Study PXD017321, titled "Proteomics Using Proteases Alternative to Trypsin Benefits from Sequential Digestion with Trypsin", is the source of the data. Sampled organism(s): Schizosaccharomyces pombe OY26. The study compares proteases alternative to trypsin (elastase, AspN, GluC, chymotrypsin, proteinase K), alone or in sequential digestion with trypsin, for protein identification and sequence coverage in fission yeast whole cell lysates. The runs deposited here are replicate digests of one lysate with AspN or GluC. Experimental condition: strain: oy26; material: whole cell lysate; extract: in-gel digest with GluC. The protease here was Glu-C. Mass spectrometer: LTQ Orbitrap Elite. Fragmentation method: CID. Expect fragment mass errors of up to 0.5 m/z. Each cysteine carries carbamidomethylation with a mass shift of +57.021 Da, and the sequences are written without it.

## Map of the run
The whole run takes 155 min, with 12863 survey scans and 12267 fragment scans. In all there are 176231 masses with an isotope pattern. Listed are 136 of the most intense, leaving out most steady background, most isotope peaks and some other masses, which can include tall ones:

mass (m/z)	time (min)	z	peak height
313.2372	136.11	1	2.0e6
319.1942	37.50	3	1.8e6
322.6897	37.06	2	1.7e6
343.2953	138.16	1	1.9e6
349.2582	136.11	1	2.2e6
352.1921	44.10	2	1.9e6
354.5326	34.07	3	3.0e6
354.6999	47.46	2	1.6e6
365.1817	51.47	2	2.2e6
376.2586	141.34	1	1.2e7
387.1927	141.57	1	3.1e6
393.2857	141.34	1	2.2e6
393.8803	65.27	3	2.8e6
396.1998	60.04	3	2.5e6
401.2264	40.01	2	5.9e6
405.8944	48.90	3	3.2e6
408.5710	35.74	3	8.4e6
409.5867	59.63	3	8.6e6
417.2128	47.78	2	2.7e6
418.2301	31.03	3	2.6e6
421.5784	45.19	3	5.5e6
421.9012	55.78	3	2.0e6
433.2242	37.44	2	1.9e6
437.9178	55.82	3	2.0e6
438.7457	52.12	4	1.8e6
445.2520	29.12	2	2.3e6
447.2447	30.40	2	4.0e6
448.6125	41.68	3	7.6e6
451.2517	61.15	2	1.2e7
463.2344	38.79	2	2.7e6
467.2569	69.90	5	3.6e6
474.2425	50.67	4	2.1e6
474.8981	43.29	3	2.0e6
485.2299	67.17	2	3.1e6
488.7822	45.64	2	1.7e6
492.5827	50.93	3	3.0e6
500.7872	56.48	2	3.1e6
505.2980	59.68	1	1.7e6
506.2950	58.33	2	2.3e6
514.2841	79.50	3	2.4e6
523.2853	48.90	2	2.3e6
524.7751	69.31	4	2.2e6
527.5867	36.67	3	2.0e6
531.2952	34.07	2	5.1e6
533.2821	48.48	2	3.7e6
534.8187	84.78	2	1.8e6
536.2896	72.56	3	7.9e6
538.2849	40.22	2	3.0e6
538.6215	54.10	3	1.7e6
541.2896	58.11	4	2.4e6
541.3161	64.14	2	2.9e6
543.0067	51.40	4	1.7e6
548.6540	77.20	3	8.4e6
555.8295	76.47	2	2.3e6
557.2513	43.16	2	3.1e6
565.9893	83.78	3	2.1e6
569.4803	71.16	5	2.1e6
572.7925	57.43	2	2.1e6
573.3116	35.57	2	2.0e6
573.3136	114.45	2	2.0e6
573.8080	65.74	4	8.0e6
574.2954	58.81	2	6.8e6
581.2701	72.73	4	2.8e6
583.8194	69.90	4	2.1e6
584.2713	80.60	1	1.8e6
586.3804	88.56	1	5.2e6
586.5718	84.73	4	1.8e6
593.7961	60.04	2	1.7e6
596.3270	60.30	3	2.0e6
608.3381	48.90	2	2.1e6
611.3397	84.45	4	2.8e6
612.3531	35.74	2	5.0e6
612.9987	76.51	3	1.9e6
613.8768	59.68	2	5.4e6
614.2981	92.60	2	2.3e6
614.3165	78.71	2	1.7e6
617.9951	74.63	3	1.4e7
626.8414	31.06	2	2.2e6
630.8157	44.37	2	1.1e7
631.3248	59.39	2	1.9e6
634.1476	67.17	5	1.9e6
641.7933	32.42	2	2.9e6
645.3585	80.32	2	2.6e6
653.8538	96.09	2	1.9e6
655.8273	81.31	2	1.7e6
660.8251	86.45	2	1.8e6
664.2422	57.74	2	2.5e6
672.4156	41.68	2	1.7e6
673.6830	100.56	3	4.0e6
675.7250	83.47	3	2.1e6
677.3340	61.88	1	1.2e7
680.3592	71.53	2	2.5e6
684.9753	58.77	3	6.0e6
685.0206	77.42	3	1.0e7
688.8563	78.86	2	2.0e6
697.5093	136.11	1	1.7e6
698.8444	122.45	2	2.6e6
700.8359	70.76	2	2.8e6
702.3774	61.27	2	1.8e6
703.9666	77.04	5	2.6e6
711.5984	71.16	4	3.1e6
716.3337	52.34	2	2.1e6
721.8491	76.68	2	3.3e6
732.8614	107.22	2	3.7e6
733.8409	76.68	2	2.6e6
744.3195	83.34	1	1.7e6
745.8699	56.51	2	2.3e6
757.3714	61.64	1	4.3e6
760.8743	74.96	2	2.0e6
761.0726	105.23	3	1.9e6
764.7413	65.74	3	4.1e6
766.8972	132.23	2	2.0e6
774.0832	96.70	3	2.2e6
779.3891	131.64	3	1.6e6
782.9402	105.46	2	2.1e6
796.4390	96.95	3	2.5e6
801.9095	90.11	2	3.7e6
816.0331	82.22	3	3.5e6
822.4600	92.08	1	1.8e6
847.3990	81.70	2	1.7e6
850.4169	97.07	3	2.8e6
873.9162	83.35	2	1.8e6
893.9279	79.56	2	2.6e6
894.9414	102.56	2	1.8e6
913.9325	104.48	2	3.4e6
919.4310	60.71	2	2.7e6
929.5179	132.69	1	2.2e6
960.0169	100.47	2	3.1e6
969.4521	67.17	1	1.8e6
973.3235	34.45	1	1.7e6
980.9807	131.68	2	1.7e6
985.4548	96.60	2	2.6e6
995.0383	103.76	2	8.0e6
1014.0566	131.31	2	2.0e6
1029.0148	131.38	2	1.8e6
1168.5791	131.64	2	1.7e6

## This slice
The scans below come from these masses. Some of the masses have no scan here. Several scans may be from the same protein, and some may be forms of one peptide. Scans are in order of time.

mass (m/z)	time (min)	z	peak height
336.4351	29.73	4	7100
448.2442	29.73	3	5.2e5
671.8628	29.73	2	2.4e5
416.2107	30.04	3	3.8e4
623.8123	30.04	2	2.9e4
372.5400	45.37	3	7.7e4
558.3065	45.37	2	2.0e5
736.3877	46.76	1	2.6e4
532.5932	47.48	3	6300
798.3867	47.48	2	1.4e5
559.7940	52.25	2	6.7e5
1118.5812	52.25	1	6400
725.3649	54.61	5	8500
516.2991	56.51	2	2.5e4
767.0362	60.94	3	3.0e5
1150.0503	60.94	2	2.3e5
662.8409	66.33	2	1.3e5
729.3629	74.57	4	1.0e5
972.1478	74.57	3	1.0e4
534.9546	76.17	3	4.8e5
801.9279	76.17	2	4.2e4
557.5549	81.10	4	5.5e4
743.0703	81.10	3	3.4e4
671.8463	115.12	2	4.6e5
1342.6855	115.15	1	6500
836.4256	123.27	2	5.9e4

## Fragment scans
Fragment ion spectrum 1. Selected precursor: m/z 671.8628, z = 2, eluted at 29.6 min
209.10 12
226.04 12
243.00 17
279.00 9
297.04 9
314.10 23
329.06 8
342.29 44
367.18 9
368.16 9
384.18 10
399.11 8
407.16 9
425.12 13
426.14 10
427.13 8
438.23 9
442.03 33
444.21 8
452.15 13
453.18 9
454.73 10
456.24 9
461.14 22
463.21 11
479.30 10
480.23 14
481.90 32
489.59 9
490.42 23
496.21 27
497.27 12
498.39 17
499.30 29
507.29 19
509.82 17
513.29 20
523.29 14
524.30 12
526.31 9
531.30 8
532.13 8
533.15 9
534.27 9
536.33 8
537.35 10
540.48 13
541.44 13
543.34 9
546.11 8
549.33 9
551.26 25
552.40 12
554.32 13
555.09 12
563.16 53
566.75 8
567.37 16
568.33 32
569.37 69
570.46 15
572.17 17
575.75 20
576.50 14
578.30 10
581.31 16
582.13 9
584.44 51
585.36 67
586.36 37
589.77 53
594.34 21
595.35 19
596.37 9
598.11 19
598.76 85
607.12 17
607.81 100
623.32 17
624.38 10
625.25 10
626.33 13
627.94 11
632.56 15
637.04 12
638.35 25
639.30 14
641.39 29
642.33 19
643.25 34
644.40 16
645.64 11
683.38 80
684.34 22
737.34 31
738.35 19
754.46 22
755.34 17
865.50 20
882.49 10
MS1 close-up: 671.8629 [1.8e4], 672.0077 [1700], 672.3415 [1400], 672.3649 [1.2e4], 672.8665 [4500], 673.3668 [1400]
Assignments: y4 at 461.14 | b3 at 384.18 | b5 at 568.33 | b6 at 683.38 | b6(2+) at 342.29 | b7 at 754.46 | b8 at 882.49 | y3-H2O at 329.06 | y4-NH3 at 444.21 | b3-NH3 at 367.18 | b4-H2O at 479.30 | b5-NH3 at 551.26 | b8-NH3 at 865.50 | b4-NH3 or y9(2+) at 480.23 | b6 isotope at 684.34
Putative peptide: ARRLADAKNQAE
Confidence in the match: 0.99
Lower-ranked matches: nothing close

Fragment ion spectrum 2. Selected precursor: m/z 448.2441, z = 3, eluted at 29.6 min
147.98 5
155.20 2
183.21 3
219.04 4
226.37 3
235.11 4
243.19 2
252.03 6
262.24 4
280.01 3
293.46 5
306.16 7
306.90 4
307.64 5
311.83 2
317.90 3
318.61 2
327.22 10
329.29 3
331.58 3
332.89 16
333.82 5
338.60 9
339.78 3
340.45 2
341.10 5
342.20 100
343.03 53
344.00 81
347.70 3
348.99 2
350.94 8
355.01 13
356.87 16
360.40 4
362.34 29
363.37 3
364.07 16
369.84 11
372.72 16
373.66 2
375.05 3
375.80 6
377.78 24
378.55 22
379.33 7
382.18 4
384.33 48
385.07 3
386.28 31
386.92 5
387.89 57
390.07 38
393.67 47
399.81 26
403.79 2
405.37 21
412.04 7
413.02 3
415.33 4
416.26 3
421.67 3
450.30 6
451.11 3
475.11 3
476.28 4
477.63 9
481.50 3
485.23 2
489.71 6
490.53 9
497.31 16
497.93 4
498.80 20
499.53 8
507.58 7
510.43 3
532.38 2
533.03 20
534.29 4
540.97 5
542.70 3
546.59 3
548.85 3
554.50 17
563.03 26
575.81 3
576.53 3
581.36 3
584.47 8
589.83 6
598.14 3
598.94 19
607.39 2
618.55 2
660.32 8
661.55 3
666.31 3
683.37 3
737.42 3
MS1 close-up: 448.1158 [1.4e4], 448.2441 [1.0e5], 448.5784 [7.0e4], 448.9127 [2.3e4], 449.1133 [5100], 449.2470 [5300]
Same neutral mass as scan 1, at another charge and at about the same time. Recurring here: scan 1's b3, b6 and b6(2+).
Assignments: y1 at 147.98 | y2 at 219.04 | y6 at 660.32 | y7(2+) at 387.89 | y10(3+) at 372.72 | b3 at 384.33 | b4 at 497.31 | b6 at 683.37 | b6(2+) at 342.20 | b7(2+) at 377.78 | b9(2+) at 498.80 | b10(2+) at 563.03
Putative peptide: ARRLADAKNQAE
Confidence in the match: 0.99
Lower-ranked matches: nothing close

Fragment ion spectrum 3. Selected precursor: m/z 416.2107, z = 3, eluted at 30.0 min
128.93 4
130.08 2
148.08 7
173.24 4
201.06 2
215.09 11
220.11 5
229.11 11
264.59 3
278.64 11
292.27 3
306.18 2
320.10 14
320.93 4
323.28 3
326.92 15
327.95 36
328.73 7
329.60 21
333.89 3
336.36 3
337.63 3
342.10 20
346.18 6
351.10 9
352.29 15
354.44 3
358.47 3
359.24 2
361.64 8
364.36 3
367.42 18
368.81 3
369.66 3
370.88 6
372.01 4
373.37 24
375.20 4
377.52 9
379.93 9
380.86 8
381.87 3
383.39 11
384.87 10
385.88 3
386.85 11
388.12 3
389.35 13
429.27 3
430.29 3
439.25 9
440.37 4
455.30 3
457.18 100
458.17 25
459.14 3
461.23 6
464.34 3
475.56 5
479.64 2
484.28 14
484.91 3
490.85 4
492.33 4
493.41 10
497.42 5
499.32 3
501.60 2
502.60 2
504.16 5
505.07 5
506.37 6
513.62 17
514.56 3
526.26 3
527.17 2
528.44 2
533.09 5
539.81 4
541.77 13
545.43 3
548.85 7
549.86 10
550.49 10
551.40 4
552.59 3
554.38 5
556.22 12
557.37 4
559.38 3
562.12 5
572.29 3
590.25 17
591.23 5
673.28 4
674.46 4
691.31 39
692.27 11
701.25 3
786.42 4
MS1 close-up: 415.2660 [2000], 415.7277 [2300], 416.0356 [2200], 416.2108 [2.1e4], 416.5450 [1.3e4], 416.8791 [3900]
Assignments: y1 at 148.08 | y4 at 461.23 | y5 at 590.25 | y6 at 691.31 | b2 at 320.10 | b3 at 457.18 | b3(2+) at 229.11 | b4 at 556.22 | b4(2+) at 278.64 | b6 at 786.42 | b8(2+) at 493.41 | b9(2+) at 550.49 | b9(3+) at 367.42 | b3-H2O at 439.25 | b6-H2O(2+) at 384.87 | b8-H2O(2+) at 484.28 | b3 isotope at 458.17 | b4 isotope at 557.37 | y5 isotope at 591.23 | y6 isotope at 692.27
Putative peptide: RYHVTEKANE
Confidence in the match: 0.99
Lower-ranked matches: nothing close

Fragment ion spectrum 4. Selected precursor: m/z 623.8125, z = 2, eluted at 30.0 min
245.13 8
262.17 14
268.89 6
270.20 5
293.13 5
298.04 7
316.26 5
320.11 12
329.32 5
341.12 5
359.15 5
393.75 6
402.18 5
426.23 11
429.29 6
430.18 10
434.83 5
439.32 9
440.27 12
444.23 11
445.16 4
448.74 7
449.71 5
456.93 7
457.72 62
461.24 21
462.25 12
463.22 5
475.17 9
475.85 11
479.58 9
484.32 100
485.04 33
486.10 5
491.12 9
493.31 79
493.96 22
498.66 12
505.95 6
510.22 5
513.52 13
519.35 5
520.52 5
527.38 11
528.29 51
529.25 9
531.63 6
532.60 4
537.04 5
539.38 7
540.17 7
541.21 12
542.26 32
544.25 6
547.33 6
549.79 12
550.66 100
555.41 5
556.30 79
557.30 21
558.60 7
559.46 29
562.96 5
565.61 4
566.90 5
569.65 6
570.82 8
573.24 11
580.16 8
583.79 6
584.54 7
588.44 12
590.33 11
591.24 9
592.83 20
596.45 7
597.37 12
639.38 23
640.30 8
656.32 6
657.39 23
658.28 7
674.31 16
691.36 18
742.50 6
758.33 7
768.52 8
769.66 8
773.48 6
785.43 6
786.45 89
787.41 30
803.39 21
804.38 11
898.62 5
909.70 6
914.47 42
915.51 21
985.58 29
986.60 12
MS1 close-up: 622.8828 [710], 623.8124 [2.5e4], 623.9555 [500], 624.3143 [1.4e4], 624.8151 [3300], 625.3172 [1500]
The same neutral mass as scan 3, at another charge and at about the same time. Shared peaks include scan 3's b2, b4, b6, b8(2+), y4, y5 and y6.
Assignments: y2 at 262.17 | y4 at 461.24 | y5 at 590.33 | y6 at 691.36 | b2 at 320.11 | b4 at 556.30 | b5 at 657.39 | b6 at 786.45 | b7 at 914.47 | b7(2+) at 457.72 | b8 at 985.58 | b8(2+) at 493.31 | y2-NH3 at 245.13 | y4-NH3 at 444.23 | y6-NH3 at 674.31 | y7-NH3 at 773.48 | b3-H2O at 439.32 | b3-NH3 at 440.27 | b4-NH3 at 539.38 | b5-H2O at 639.38 | b6-H2O at 768.52 | a3 at 429.29 | y4-NH3 isotope at 445.16 | b4 isotope at 557.30 | b5-H2O isotope at 640.30 | b5 isotope at 658.28 | b6 isotope at 787.41 | b7 isotope at 915.51 | b8 isotope at 986.60
Putative peptide: RYHVTEKANE
Confidence in the match: 0.99
Lower-ranked matches: nothing close

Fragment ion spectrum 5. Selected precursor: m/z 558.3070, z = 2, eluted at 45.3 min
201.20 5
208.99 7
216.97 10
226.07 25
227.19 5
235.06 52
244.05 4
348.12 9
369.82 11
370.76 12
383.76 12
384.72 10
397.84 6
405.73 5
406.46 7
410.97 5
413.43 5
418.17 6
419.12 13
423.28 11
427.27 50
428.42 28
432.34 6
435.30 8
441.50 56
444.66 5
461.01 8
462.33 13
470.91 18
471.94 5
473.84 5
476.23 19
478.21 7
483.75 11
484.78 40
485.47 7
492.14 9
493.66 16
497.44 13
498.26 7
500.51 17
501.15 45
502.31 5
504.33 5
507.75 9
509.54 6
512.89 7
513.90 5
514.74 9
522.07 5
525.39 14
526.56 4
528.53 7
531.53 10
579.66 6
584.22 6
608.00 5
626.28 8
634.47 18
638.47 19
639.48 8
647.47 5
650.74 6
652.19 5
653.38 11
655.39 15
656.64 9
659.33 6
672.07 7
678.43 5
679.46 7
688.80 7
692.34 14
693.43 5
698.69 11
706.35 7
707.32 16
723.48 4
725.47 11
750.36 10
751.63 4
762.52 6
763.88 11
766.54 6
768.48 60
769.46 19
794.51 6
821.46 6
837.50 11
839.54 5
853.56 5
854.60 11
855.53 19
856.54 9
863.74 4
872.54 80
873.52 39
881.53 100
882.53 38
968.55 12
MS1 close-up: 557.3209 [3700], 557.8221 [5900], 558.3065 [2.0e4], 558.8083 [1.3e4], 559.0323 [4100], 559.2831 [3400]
Assignments: y2 at 235.06 | y3 at 348.12 | y8 at 872.54 | y9(2+) at 501.15 | b4 at 497.44 | b6 at 655.39 | b7 at 768.48 | b8 at 881.53 | b8(2+) at 441.50 | b9 at 968.55 | b9(2+) at 484.78 | y8-NH3 at 855.53 | b2-H2O at 226.07 | b7-H2O at 750.36 | a8 at 853.56 | b7 isotope at 769.46 | y8-NH3 isotope at 856.54 | y8 isotope at 873.52 | b8 isotope at 882.53
Putative peptide: DKPRSAIISE
Confidence in the match: 0.98
Lower-ranked matches: nothing close

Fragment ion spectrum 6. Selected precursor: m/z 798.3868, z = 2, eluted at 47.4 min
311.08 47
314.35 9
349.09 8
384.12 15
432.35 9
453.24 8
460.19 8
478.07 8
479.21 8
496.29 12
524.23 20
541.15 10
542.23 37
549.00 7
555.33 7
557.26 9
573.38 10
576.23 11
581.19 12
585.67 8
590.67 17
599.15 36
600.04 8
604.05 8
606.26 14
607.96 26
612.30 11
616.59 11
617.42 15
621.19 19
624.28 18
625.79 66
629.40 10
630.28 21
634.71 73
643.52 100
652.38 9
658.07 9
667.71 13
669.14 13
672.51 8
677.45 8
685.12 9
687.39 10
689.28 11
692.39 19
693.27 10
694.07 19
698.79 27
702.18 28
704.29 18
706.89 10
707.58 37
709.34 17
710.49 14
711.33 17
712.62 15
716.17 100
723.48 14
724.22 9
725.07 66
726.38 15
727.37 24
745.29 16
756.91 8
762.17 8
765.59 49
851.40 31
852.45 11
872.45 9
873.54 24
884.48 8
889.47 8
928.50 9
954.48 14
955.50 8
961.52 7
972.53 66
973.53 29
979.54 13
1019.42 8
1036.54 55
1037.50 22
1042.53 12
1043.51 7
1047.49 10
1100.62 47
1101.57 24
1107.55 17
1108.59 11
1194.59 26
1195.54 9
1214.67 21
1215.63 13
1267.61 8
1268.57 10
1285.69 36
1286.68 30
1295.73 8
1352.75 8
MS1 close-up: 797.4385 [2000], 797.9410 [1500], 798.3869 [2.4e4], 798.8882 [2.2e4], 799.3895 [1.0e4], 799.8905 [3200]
Assignments: y2 at 311.08 | y4 at 496.29 | y5 at 624.28 | y6 at 723.48 | y7 at 851.40 | y8 at 979.54 | y9 at 1036.54 | y10 at 1107.55 | y11 at 1194.59 | y12 at 1295.73 | y13 at 1352.75 | b8 at 617.42 | b9 at 745.29 | b10 at 873.54 | b11 at 972.53 | b12 at 1100.62 | b13 at 1214.67 | b14 at 1285.69 | b14(2+) at 643.52 | b15(2+) at 725.07 | y4-NH3 at 479.21 | y5-H2O at 606.26 | y8-H2O at 961.52 | y9-NH3 at 1019.42 | b5-H2O at 384.12 | b7-H2O at 542.23 | b9-H2O at 727.37 | b11-H2O at 954.48 | b14-H2O at 1267.61 | y7 isotope at 852.45 | b11 isotope at 973.53 | y9 isotope at 1037.50 | b12 isotope at 1101.57 | y10 isotope at 1108.59 | y11 isotope at 1195.54 | b13 isotope at 1215.63 | b14 isotope at 1286.68
Putative peptide: TAAGTSAGQKVQNAYE
Confidence in the match: 0.99
Lower-ranked matches: nothing close

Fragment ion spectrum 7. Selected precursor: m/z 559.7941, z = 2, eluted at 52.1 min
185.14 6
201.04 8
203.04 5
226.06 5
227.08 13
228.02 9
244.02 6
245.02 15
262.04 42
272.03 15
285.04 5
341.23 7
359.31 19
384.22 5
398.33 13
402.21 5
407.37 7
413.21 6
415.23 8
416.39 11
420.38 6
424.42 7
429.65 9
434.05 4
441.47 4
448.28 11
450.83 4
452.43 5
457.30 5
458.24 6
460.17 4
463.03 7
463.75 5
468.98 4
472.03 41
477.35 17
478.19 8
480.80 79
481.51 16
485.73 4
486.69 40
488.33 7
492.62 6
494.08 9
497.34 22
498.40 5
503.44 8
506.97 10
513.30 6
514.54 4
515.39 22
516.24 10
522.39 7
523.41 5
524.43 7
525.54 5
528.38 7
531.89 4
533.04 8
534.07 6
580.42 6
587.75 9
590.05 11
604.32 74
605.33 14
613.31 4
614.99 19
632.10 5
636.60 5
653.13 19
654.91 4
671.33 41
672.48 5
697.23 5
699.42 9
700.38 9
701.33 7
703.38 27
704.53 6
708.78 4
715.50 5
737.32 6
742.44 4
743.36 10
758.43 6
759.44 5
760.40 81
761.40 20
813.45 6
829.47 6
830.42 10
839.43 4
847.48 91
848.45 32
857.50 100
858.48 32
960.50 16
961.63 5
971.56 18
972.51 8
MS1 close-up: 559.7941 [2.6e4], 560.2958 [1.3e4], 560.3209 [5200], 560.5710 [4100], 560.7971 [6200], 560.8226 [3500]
Assignments: y2 at 262.04 | y4 at 448.28 | y5 at 604.32 | y6 at 703.38 | y7 at 760.40 | y8 at 847.48 | y9 at 960.50 | y9(2+) at 480.80 | b3 at 272.03 | b4 at 359.31 | b6 at 515.39 | b7 at 671.33 | b8 at 758.43 | b9 at 857.50 | b10 at 971.56 | y2-NH3 at 245.02 | y7-H2O at 742.44 | y7-NH3 at 743.36 | y8-NH3 at 830.42 | b4-H2O at 341.23 | b6-H2O at 497.34 | b9-H2O at 839.43 | b6-H2O isotope at 498.40 | b6 isotope at 516.24 | y5 isotope at 605.33 | b7 isotope at 672.48 | y6 isotope at 704.53 | y7 isotope at 761.40 | y8 isotope at 848.45 | b9 isotope at 858.48 | y9 isotope at 961.63 | b10 isotope at 972.51
Putative peptide: SALSGVRSVNE
Confidence in the match: 0.99
Lower-ranked matches: nothing close

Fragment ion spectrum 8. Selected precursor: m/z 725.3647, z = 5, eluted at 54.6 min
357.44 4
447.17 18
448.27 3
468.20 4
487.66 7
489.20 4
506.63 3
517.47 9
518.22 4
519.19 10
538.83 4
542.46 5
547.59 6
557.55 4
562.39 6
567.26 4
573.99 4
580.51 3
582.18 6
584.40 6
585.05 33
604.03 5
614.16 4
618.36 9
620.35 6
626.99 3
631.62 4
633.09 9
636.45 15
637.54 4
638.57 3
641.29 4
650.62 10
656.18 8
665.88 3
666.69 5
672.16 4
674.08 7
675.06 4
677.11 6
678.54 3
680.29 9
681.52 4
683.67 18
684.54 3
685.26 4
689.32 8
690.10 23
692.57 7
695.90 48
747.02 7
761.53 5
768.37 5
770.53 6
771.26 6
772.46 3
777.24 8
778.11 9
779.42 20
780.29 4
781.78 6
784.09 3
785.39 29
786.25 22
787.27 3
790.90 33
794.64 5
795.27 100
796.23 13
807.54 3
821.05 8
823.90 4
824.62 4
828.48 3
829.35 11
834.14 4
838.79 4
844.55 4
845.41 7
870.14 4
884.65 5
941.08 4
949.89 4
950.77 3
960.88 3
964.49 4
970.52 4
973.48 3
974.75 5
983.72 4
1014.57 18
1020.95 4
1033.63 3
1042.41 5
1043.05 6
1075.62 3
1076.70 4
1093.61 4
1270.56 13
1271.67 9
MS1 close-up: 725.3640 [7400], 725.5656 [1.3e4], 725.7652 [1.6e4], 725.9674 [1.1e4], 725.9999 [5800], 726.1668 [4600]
Assignments: y4 at 447.17 | y8 at 845.41 | y9 at 973.48 | y12 at 1270.56 | b15(2+) at 777.24 | b24(3+) at 785.39 | y4 isotope at 448.27 | y12 isotope at 1271.67
Putative peptide: ARRLADAKNQAEGTASPASSTPTAPAEKEPTAPTTE
Confidence in the match: 0.90
Lower-ranked matches: nothing close

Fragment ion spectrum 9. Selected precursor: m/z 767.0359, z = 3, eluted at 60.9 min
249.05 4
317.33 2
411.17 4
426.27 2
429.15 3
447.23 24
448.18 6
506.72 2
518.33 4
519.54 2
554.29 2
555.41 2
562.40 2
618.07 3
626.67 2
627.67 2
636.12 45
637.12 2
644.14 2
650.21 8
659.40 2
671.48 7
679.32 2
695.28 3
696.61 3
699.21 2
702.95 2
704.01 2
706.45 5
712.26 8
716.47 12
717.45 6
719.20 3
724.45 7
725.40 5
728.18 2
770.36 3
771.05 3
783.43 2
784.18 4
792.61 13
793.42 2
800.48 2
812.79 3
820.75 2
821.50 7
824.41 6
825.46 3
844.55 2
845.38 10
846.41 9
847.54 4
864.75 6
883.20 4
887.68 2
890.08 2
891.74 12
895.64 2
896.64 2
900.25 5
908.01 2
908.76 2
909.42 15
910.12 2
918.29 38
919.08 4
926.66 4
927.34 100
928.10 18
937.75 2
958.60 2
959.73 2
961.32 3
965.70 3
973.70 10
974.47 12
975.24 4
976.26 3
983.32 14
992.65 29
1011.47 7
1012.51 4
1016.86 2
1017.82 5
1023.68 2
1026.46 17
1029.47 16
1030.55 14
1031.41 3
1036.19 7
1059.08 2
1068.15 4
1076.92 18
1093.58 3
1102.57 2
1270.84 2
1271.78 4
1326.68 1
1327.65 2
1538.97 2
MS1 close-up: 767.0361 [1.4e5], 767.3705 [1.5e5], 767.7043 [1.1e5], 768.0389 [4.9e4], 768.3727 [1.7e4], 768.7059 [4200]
Assignments: y2 at 249.05 | y4 at 447.23 | y5 at 518.33 | y7 at 716.47 | y8 at 845.38 | y10 at 1102.57 | y12(2+) at 636.12 | y13(2+) at 671.48 | y15(2+) at 770.36 | y18(2+) at 908.01 | b8 at 659.40 | b11 at 958.60 | b12 at 1029.47 | b15 at 1326.68 | b17(2+) at 792.61 | b19(2+) at 891.74 | b20(2+) at 927.34 | b23(2+) at 1076.92 | b7-H2O at 554.29 | b12-H2O at 1011.47 | b20-H2O(2+) at 918.29 | y20-H2O(2+) or y20-NH3(2+) at 983.32 | y21-H2O(2+) or b22(2+) at 1026.46 | y4 isotope at 448.18 | y7 isotope at 717.45 | b12-H2O isotope at 1012.51 | b12 isotope at 1030.55
Putative peptide: GTASPASSTPTAPAEKEPTAPTTE
Confidence in the match: 0.99
Lower-ranked matches: nothing close

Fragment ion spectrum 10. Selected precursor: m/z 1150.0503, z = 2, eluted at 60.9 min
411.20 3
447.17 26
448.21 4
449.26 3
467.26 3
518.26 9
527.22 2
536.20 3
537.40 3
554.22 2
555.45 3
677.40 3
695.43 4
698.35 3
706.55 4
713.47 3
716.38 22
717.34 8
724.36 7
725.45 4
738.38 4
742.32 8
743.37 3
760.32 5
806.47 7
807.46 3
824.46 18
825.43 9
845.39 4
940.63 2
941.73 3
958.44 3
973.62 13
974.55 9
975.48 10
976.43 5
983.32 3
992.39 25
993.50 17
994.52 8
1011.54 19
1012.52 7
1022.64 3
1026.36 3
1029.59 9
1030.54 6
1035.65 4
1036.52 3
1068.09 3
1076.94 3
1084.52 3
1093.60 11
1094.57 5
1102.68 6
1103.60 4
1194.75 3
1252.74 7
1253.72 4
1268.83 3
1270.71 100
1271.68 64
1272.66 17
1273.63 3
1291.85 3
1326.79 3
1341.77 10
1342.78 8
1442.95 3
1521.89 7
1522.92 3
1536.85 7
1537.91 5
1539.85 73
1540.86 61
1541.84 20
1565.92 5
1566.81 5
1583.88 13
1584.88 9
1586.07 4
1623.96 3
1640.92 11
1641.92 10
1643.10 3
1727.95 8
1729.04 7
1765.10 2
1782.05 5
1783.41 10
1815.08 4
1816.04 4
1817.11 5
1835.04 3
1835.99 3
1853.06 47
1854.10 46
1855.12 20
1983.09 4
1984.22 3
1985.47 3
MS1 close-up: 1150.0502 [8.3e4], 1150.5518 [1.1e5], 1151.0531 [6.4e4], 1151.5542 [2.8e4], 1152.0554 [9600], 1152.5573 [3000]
The same neutral mass as scan 9, at another charge and at about the same time. The peaks in common include scan 9's b11, b12, b15, y4, y5, y7, y8 and y10.
Assignments: y4 at 447.17 | y5 at 518.26 | y7 at 716.38 | y8 at 845.39 | y9 at 973.62 | y10 at 1102.68 | y12 at 1270.71 | y13 at 1341.77 | y15 at 1539.85 | y16 at 1640.92 | y17 at 1727.95 | y18 at 1815.08 | y20 at 1983.09 | y20(2+) at 992.39 | y21(2+) at 1035.65 | b9 at 760.32 | b11 at 958.44 | b12 at 1029.59 | b15 at 1326.79 | b17 at 1583.88 | b19 at 1782.05 | b20 at 1853.06 | b21(2+) at 975.48 | y7-H2O at 698.35 | y10-H2O at 1084.52 | y12-H2O at 1252.74 | y15-H2O at 1521.89 | y16-NH3 at 1623.96 | b6-H2O at 467.26 | b9-H2O at 742.32 | b11-H2O at 940.63 | b12-H2O at 1011.54 | b17-H2O at 1565.92 | b17-NH3 at 1566.81 | b20-H2O at 1835.04 | y4 isotope at 448.21 | y7 isotope at 717.34 | b9-H2O isotope at 743.37 | y9 isotope at 974.55 | b12-H2O isotope at 1012.52 | b12 isotope at 1030.54 | y10 isotope at 1103.60 | y12 isotope at 1271.68 | y13 isotope at 1342.78 | y15 isotope at 1540.86 | b17 isotope at 1584.88 | y16 isotope at 1641.92 | y17 isotope at 1729.04 | y18 isotope at 1816.04 | b20 isotope at 1854.10 | y20 isotope at 1984.22
Putative peptide: GTASPASSTPTAPAEKEPTAPTTE
Confidence in the match: 0.99
Lower-ranked matches: nothing close

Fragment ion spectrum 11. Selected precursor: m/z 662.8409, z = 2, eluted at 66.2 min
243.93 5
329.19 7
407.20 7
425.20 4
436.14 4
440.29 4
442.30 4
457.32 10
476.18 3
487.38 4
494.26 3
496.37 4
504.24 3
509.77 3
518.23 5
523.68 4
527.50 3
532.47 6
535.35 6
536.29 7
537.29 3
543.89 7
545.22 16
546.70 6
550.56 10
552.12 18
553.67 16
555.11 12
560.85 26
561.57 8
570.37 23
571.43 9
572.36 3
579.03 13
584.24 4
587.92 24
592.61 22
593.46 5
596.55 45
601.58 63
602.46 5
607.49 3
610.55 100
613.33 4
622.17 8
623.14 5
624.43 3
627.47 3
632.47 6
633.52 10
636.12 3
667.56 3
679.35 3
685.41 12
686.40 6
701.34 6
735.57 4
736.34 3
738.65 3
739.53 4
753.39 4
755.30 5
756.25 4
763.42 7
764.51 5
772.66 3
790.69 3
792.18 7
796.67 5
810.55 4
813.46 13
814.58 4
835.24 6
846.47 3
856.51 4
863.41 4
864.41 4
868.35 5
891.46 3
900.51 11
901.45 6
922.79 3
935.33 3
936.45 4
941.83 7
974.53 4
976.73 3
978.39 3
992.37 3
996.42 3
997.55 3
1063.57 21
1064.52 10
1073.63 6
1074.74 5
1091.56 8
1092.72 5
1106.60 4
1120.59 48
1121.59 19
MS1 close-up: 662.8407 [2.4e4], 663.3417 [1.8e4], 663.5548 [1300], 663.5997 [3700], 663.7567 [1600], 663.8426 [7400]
Assignments: y4 at 425.20 | y7 at 755.30 | y8 at 868.35 | y9 at 996.42 | b3 at 329.19 | b4 at 457.32 | b5 at 570.37 | b6 at 685.41 | b7 at 813.46 | b8 at 900.51 | b9 at 1063.57 | b10 at 1120.59 | b10(2+) at 560.85 | b11(2+) at 610.55 | y5-H2O at 494.26 | y10-H2O at 1091.56 | b4-NH3 at 440.29 | b11-H2O(2+) at 601.58 | b5 isotope at 571.43 | b6 isotope at 686.40 | b7 isotope at 814.58 | b8 isotope at 901.45 | b9 isotope at 1064.52 | y10-H2O isotope at 1092.72 | b10 isotope at 1121.59
Putative peptide: KSIQLDQSYGVS
Confidence in the match: 0.99
Lower-ranked matches: nothing close

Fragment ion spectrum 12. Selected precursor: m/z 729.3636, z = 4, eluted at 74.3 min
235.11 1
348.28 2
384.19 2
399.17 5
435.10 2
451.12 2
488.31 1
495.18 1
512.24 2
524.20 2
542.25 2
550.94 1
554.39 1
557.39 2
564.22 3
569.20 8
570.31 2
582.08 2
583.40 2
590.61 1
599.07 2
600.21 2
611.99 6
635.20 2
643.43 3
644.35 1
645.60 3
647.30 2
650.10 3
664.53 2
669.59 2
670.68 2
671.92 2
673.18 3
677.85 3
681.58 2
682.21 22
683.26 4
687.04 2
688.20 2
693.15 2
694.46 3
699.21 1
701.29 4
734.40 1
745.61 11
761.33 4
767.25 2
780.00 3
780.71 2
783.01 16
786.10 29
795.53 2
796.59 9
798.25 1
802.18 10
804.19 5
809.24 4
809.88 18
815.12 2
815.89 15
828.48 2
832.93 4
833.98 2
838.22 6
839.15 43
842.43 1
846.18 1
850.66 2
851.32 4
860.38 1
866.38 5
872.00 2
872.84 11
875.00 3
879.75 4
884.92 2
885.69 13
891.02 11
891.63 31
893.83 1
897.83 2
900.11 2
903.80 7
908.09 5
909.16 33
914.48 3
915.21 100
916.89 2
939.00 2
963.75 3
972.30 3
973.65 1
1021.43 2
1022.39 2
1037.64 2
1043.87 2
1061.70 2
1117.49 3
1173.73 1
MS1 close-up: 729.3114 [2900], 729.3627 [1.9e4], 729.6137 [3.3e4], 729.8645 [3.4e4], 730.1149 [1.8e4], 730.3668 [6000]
Assignments: y3 at 399.17 | y4 at 512.24 | y5 at 569.20 | y6 at 682.21 | y9 at 1037.64 | y14(2+) at 815.89 | y16(2+) at 908.09 | y21(3+) at 786.10 | y22(3+) at 809.88 | y26(3+) at 915.21 | b14(2+) at 643.43 | b23(3+) at 783.01 | b24(3+) at 802.18 | b7-H2O at 542.25 | y26-H2O(3+) or y26-NH3(3+) at 909.16 | y5 isotope at 570.31 | y6 isotope at 683.26
Putative peptide: TAAGTSAGQKVQNAYEDGKNQLLGIHNE
Confidence in the match: 0.99
Lower-ranked matches: nothing close

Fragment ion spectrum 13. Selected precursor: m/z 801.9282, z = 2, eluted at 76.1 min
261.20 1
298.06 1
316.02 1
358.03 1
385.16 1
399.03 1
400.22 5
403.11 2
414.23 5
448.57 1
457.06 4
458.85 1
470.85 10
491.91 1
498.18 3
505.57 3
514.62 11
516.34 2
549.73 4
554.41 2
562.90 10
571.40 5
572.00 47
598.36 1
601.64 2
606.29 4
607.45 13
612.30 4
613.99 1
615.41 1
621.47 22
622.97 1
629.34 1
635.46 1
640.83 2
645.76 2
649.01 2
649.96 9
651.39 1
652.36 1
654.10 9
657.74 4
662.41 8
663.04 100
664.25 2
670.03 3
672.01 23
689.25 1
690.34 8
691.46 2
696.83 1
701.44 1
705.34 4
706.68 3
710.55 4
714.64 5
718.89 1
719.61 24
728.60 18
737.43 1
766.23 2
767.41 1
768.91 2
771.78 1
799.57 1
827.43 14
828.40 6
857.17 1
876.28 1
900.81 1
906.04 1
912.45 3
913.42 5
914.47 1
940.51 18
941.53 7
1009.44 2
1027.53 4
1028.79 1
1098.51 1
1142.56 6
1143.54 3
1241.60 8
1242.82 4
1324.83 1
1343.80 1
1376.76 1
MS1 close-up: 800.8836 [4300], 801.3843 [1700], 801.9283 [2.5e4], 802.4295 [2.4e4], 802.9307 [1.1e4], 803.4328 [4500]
Assignments: y8 at 913.42 | b6 at 690.34 | b7 at 827.43 | b7(2+) at 414.23 | b8 at 940.51 | b8(2+) at 470.85 | b9 at 1027.53 | b10 at 1142.56 | b10(2+) at 572.00 | b11 at 1241.60 | b11(2+) at 621.47 | b12(2+) at 672.01 | b13(2+) at 728.60 | b9-H2O at 1009.44 | b10-H2O(2+) at 562.90 | b13-H2O(2+) at 719.61 | a6 at 662.41 | a8 at 912.45 | b12-H2O(2+) or y6 at 663.04 | b6 isotope at 691.46 | b7 isotope at 828.40 | y8 isotope at 914.47 | b8 isotope at 941.53 | b10 isotope at 1143.54
Putative peptide: LLSRGYHLSDVTLE
Confidence in the match: 0.99
Lower-ranked matches: nothing close

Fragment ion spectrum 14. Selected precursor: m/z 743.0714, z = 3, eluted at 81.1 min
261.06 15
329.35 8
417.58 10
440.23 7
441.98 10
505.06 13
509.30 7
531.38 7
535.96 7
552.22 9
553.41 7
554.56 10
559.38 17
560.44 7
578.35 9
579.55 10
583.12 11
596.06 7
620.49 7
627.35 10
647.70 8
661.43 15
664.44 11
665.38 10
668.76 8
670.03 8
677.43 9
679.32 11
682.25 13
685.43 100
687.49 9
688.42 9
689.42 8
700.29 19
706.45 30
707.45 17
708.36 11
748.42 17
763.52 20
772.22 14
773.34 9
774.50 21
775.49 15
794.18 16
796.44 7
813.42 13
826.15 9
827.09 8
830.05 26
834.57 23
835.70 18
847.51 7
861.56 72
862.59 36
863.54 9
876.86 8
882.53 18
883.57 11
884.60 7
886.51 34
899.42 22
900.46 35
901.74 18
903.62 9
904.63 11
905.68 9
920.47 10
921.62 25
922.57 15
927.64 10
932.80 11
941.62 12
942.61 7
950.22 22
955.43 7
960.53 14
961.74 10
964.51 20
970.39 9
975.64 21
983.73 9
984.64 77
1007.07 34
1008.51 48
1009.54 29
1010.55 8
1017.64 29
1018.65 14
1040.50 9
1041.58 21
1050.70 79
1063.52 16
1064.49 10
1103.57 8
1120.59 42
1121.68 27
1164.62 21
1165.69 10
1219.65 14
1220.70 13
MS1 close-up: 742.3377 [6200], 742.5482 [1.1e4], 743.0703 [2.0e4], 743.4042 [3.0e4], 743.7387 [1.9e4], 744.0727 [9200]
Against scan 11, this peptide measures about 902.53 Da heavier. Recurring here: that scan's b6, b7, b8, b9 and b10.
Assignments: y2 at 261.06 | y5 at 559.38 | y6 at 706.45 | y7 at 834.57 | y8 at 921.62 | y9 at 1008.51 | y10(2+) at 554.56 | y11 at 1164.62 | y11(2+) at 583.12 | y12(2+) at 664.44 | y14(2+) at 772.22 | y17(2+) at 950.22 | b6 at 685.43 | b7 at 813.42 | b8 at 900.46 | b9 at 1063.52 | b10 at 1120.59 | b11 at 1219.65 | b17(2+) at 927.64 | b19(2+) at 1040.50 | b4-NH3 at 440.23 | b7-NH3 at 796.44 | b8-H2O at 882.53 | b10-NH3 at 1103.57 | y5 isotope at 560.44 | y6 isotope at 707.45 | b8-H2O isotope at 883.57 | y8 isotope at 922.57 | y9 isotope at 1009.54 | b9 isotope at 1064.49 | b10 isotope at 1121.68 | y11 isotope at 1165.69 | b11 isotope at 1220.70
Putative peptide: KSIQLDQSYGVSSKFKGILE
Confidence in the match: 0.99
Lower-ranked matches: nothing close

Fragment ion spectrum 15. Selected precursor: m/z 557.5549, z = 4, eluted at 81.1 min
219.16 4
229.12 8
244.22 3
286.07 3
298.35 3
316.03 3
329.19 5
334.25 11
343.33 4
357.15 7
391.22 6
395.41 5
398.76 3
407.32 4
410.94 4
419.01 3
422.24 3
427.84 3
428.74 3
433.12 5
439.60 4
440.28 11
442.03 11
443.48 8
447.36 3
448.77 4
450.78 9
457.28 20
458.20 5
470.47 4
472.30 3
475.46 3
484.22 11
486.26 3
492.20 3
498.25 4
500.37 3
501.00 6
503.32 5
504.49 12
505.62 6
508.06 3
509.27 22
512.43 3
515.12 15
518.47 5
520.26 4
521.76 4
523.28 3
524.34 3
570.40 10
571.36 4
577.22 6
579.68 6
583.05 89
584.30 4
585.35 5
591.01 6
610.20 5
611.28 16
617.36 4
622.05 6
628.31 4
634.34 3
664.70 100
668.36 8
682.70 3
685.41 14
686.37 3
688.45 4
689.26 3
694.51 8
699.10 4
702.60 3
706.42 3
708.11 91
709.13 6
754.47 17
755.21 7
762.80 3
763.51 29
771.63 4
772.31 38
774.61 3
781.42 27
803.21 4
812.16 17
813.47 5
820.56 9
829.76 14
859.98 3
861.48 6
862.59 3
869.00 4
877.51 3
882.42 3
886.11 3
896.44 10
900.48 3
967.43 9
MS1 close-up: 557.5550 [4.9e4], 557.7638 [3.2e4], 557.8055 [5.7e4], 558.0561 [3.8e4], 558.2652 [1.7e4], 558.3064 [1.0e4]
The same neutral mass as scan 14, at another charge and at about the same time. Recurring here: scan 14's b6, b7, b8, y6, y11(2+), y12(2+) and y14(2+).
Assignments: y6 at 706.42 | y11(2+) at 583.05 | y12(2+) at 664.70 | y13(2+) at 708.11 | y14(2+) at 772.31 | y14(3+) at 515.12 | y15(2+) at 829.76 | b3 at 329.19 | b4 at 457.28 | b4(2+) at 229.12 | b5 at 570.40 | b6 at 685.41 | b7 at 813.47 | b8 at 900.48 | b8(2+) at 450.78 | y15-H2O(2+) at 820.56 | b4-NH3 at 440.28 | b6-NH3 at 668.36 | b4 isotope at 458.20 | b5 isotope at 571.36 | b6 isotope at 686.37
Putative peptide: KSIQLDQSYGVSSKFKGILE
Confidence in the match: 0.99
Lower-ranked matches: nothing close

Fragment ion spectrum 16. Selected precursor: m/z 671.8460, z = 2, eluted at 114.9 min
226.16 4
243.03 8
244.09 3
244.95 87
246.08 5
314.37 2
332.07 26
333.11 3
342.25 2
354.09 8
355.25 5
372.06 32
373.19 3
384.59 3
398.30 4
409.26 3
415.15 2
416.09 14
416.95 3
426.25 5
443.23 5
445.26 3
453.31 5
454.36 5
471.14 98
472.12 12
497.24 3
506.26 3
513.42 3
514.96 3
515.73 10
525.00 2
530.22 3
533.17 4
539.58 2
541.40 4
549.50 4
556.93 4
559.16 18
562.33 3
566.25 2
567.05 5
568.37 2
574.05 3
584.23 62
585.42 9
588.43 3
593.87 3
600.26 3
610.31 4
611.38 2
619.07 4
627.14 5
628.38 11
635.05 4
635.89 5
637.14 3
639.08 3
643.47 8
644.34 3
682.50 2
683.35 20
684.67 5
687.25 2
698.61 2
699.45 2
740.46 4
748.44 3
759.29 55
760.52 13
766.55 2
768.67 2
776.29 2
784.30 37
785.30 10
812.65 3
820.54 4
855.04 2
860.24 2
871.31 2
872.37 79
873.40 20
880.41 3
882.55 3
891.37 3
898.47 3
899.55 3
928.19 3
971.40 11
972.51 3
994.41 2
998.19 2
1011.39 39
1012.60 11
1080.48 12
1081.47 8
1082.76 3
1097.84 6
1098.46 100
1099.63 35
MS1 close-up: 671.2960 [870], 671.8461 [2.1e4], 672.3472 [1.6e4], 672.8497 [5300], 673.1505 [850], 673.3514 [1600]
Assignments: y2 at 244.95 | y3 at 332.07 | y4 at 445.26 | y5 at 559.16 | y7 at 759.29 | y8 at 872.37 | y9 at 971.40 | b3 at 372.06 | b4 at 471.14 | b5 at 584.23 | b6 at 683.35 | b7 at 784.30 | b8 at 898.47 | b9 at 1011.39 | b10 at 1098.46 | b3-H2O at 354.09 | b5-H2O at 566.25 | b8-H2O at 880.41 | b9-NH3 at 994.41 | b10-H2O at 1080.48 | b3 isotope at 373.19 | b4 isotope at 472.12 | b5 isotope at 585.42 | b7 isotope at 785.30 | y8 isotope at 873.40 | y9 isotope at 972.51
Putative peptide: (ac)-SNQVIVTNISPE
Confidence in the match: 0.99
Lower-ranked matches: nothing close

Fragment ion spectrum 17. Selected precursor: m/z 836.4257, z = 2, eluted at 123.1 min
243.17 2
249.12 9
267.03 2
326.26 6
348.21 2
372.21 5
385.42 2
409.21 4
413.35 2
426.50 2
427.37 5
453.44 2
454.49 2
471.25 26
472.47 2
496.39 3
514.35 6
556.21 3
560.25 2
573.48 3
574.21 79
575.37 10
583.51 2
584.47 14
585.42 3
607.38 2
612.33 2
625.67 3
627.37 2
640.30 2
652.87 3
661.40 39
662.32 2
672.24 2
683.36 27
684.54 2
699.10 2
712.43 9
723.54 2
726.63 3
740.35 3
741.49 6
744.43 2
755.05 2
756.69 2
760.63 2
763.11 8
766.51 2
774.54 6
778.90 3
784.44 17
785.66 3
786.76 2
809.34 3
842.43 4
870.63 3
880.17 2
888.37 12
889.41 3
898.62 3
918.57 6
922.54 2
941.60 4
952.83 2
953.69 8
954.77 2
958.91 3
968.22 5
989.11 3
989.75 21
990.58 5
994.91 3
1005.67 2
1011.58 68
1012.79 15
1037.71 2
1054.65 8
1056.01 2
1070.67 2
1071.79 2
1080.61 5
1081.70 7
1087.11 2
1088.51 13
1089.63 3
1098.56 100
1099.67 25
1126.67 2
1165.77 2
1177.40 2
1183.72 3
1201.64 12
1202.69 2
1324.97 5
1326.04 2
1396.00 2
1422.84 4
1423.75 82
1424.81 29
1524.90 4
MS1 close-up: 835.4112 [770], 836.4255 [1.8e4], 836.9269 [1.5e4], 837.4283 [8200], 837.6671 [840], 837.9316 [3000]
Relative to scan 16, this peptide measures about 329.16 Da heavier. Recurring here: scan 16's b3, b4, b5, b6, b7, b8, b9 and b10. Moved by the same mass: that scan's y2 to 574.21 (y5 here), y3 to 661.40 (y6 here), y4 to 774.54 (y7 here), y5 to 888.37 (y8 here), y7 to 1088.51 (y10 here).
Assignments: y2 at 249.12 | y3 at 348.21 | y5 at 574.21 | y6 at 661.40 | y7 at 774.54 | y8 at 888.37 | y10 at 1088.51 | y11 at 1201.64 | b3 at 372.21 | b4 at 471.25 | b5 at 584.47 | b6 at 683.36 | b7 at 784.44 | b8 at 898.62 | b9 at 1011.58 | b10 at 1098.56 | b13 at 1423.75 | y11-H2O at 1183.72 | b10-H2O at 1080.61 | y5 isotope at 575.37 | b5 isotope at 585.42 | y6 isotope at 662.32 | b6 isotope at 684.54 | y8 isotope at 889.41 | y10 isotope at 1089.63 | b10 isotope at 1099.67 | y11 isotope at 1202.69 | b13 isotope at 1424.81
Putative peptide: (ac)-SNQVIVTNISPEVTE
Confidence in the match: 0.99
Lower-ranked matches: nothing close

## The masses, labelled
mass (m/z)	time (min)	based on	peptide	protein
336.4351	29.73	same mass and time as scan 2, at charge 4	ARRLADAKNQAE	vip1
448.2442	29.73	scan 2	ARRLADAKNQAE	vip1
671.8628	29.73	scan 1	ARRLADAKNQAE	vip1
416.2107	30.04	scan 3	RYHVTEKANE	vip1
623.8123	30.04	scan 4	RYHVTEKANE	vip1
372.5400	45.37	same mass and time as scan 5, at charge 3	DKPRSAIISE	vip1
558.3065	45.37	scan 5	DKPRSAIISE	vip1
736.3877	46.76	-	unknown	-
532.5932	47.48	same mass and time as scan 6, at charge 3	TAAGTSAGQKVQNAYE	vip1
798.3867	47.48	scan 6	TAAGTSAGQKVQNAYE	vip1
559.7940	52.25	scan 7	SALSGVRSVNE	vip1
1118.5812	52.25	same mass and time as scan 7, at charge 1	SALSGVRSVNE	vip1
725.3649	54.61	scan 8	ARRLADAKNQAEGTASPASSTPTAPAEKEPTAPTTE	vip1
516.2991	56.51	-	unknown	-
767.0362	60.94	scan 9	GTASPASSTPTAPAEKEPTAPTTE	vip1
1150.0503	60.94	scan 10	GTASPASSTPTAPAEKEPTAPTTE	vip1
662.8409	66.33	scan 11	KSIQLDQSYGVS	vip1
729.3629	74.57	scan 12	TAAGTSAGQKVQNAYEDGKNQLLGIHNE	vip1
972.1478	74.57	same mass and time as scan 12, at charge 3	TAAGTSAGQKVQNAYEDGKNQLLGIHNE	vip1
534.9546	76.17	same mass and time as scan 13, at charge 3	LLSRGYHLSDVTLE	vip1
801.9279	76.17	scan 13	LLSRGYHLSDVTLE	vip1
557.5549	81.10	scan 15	KSIQLDQSYGVSSKFKGILE	vip1
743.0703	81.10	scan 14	KSIQLDQSYGVSSKFKGILE	vip1
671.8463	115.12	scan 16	(ac)-SNQVIVTNISPE	vip1
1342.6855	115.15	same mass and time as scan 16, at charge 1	(ac)-SNQVIVTNISPE	vip1
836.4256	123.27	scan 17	(ac)-SNQVIVTNISPEVTE	vip1

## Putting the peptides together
- Scans 1, 2, 3, 4, 5, 6, 7, 8, 9, 10, 11, 12, 13, 14, 15, 16 and 17: 13 peptides of Protein vip1 (vip1, P87216). These scans cover residues 2-16, 97-161 and 189-252 of its 257 residues.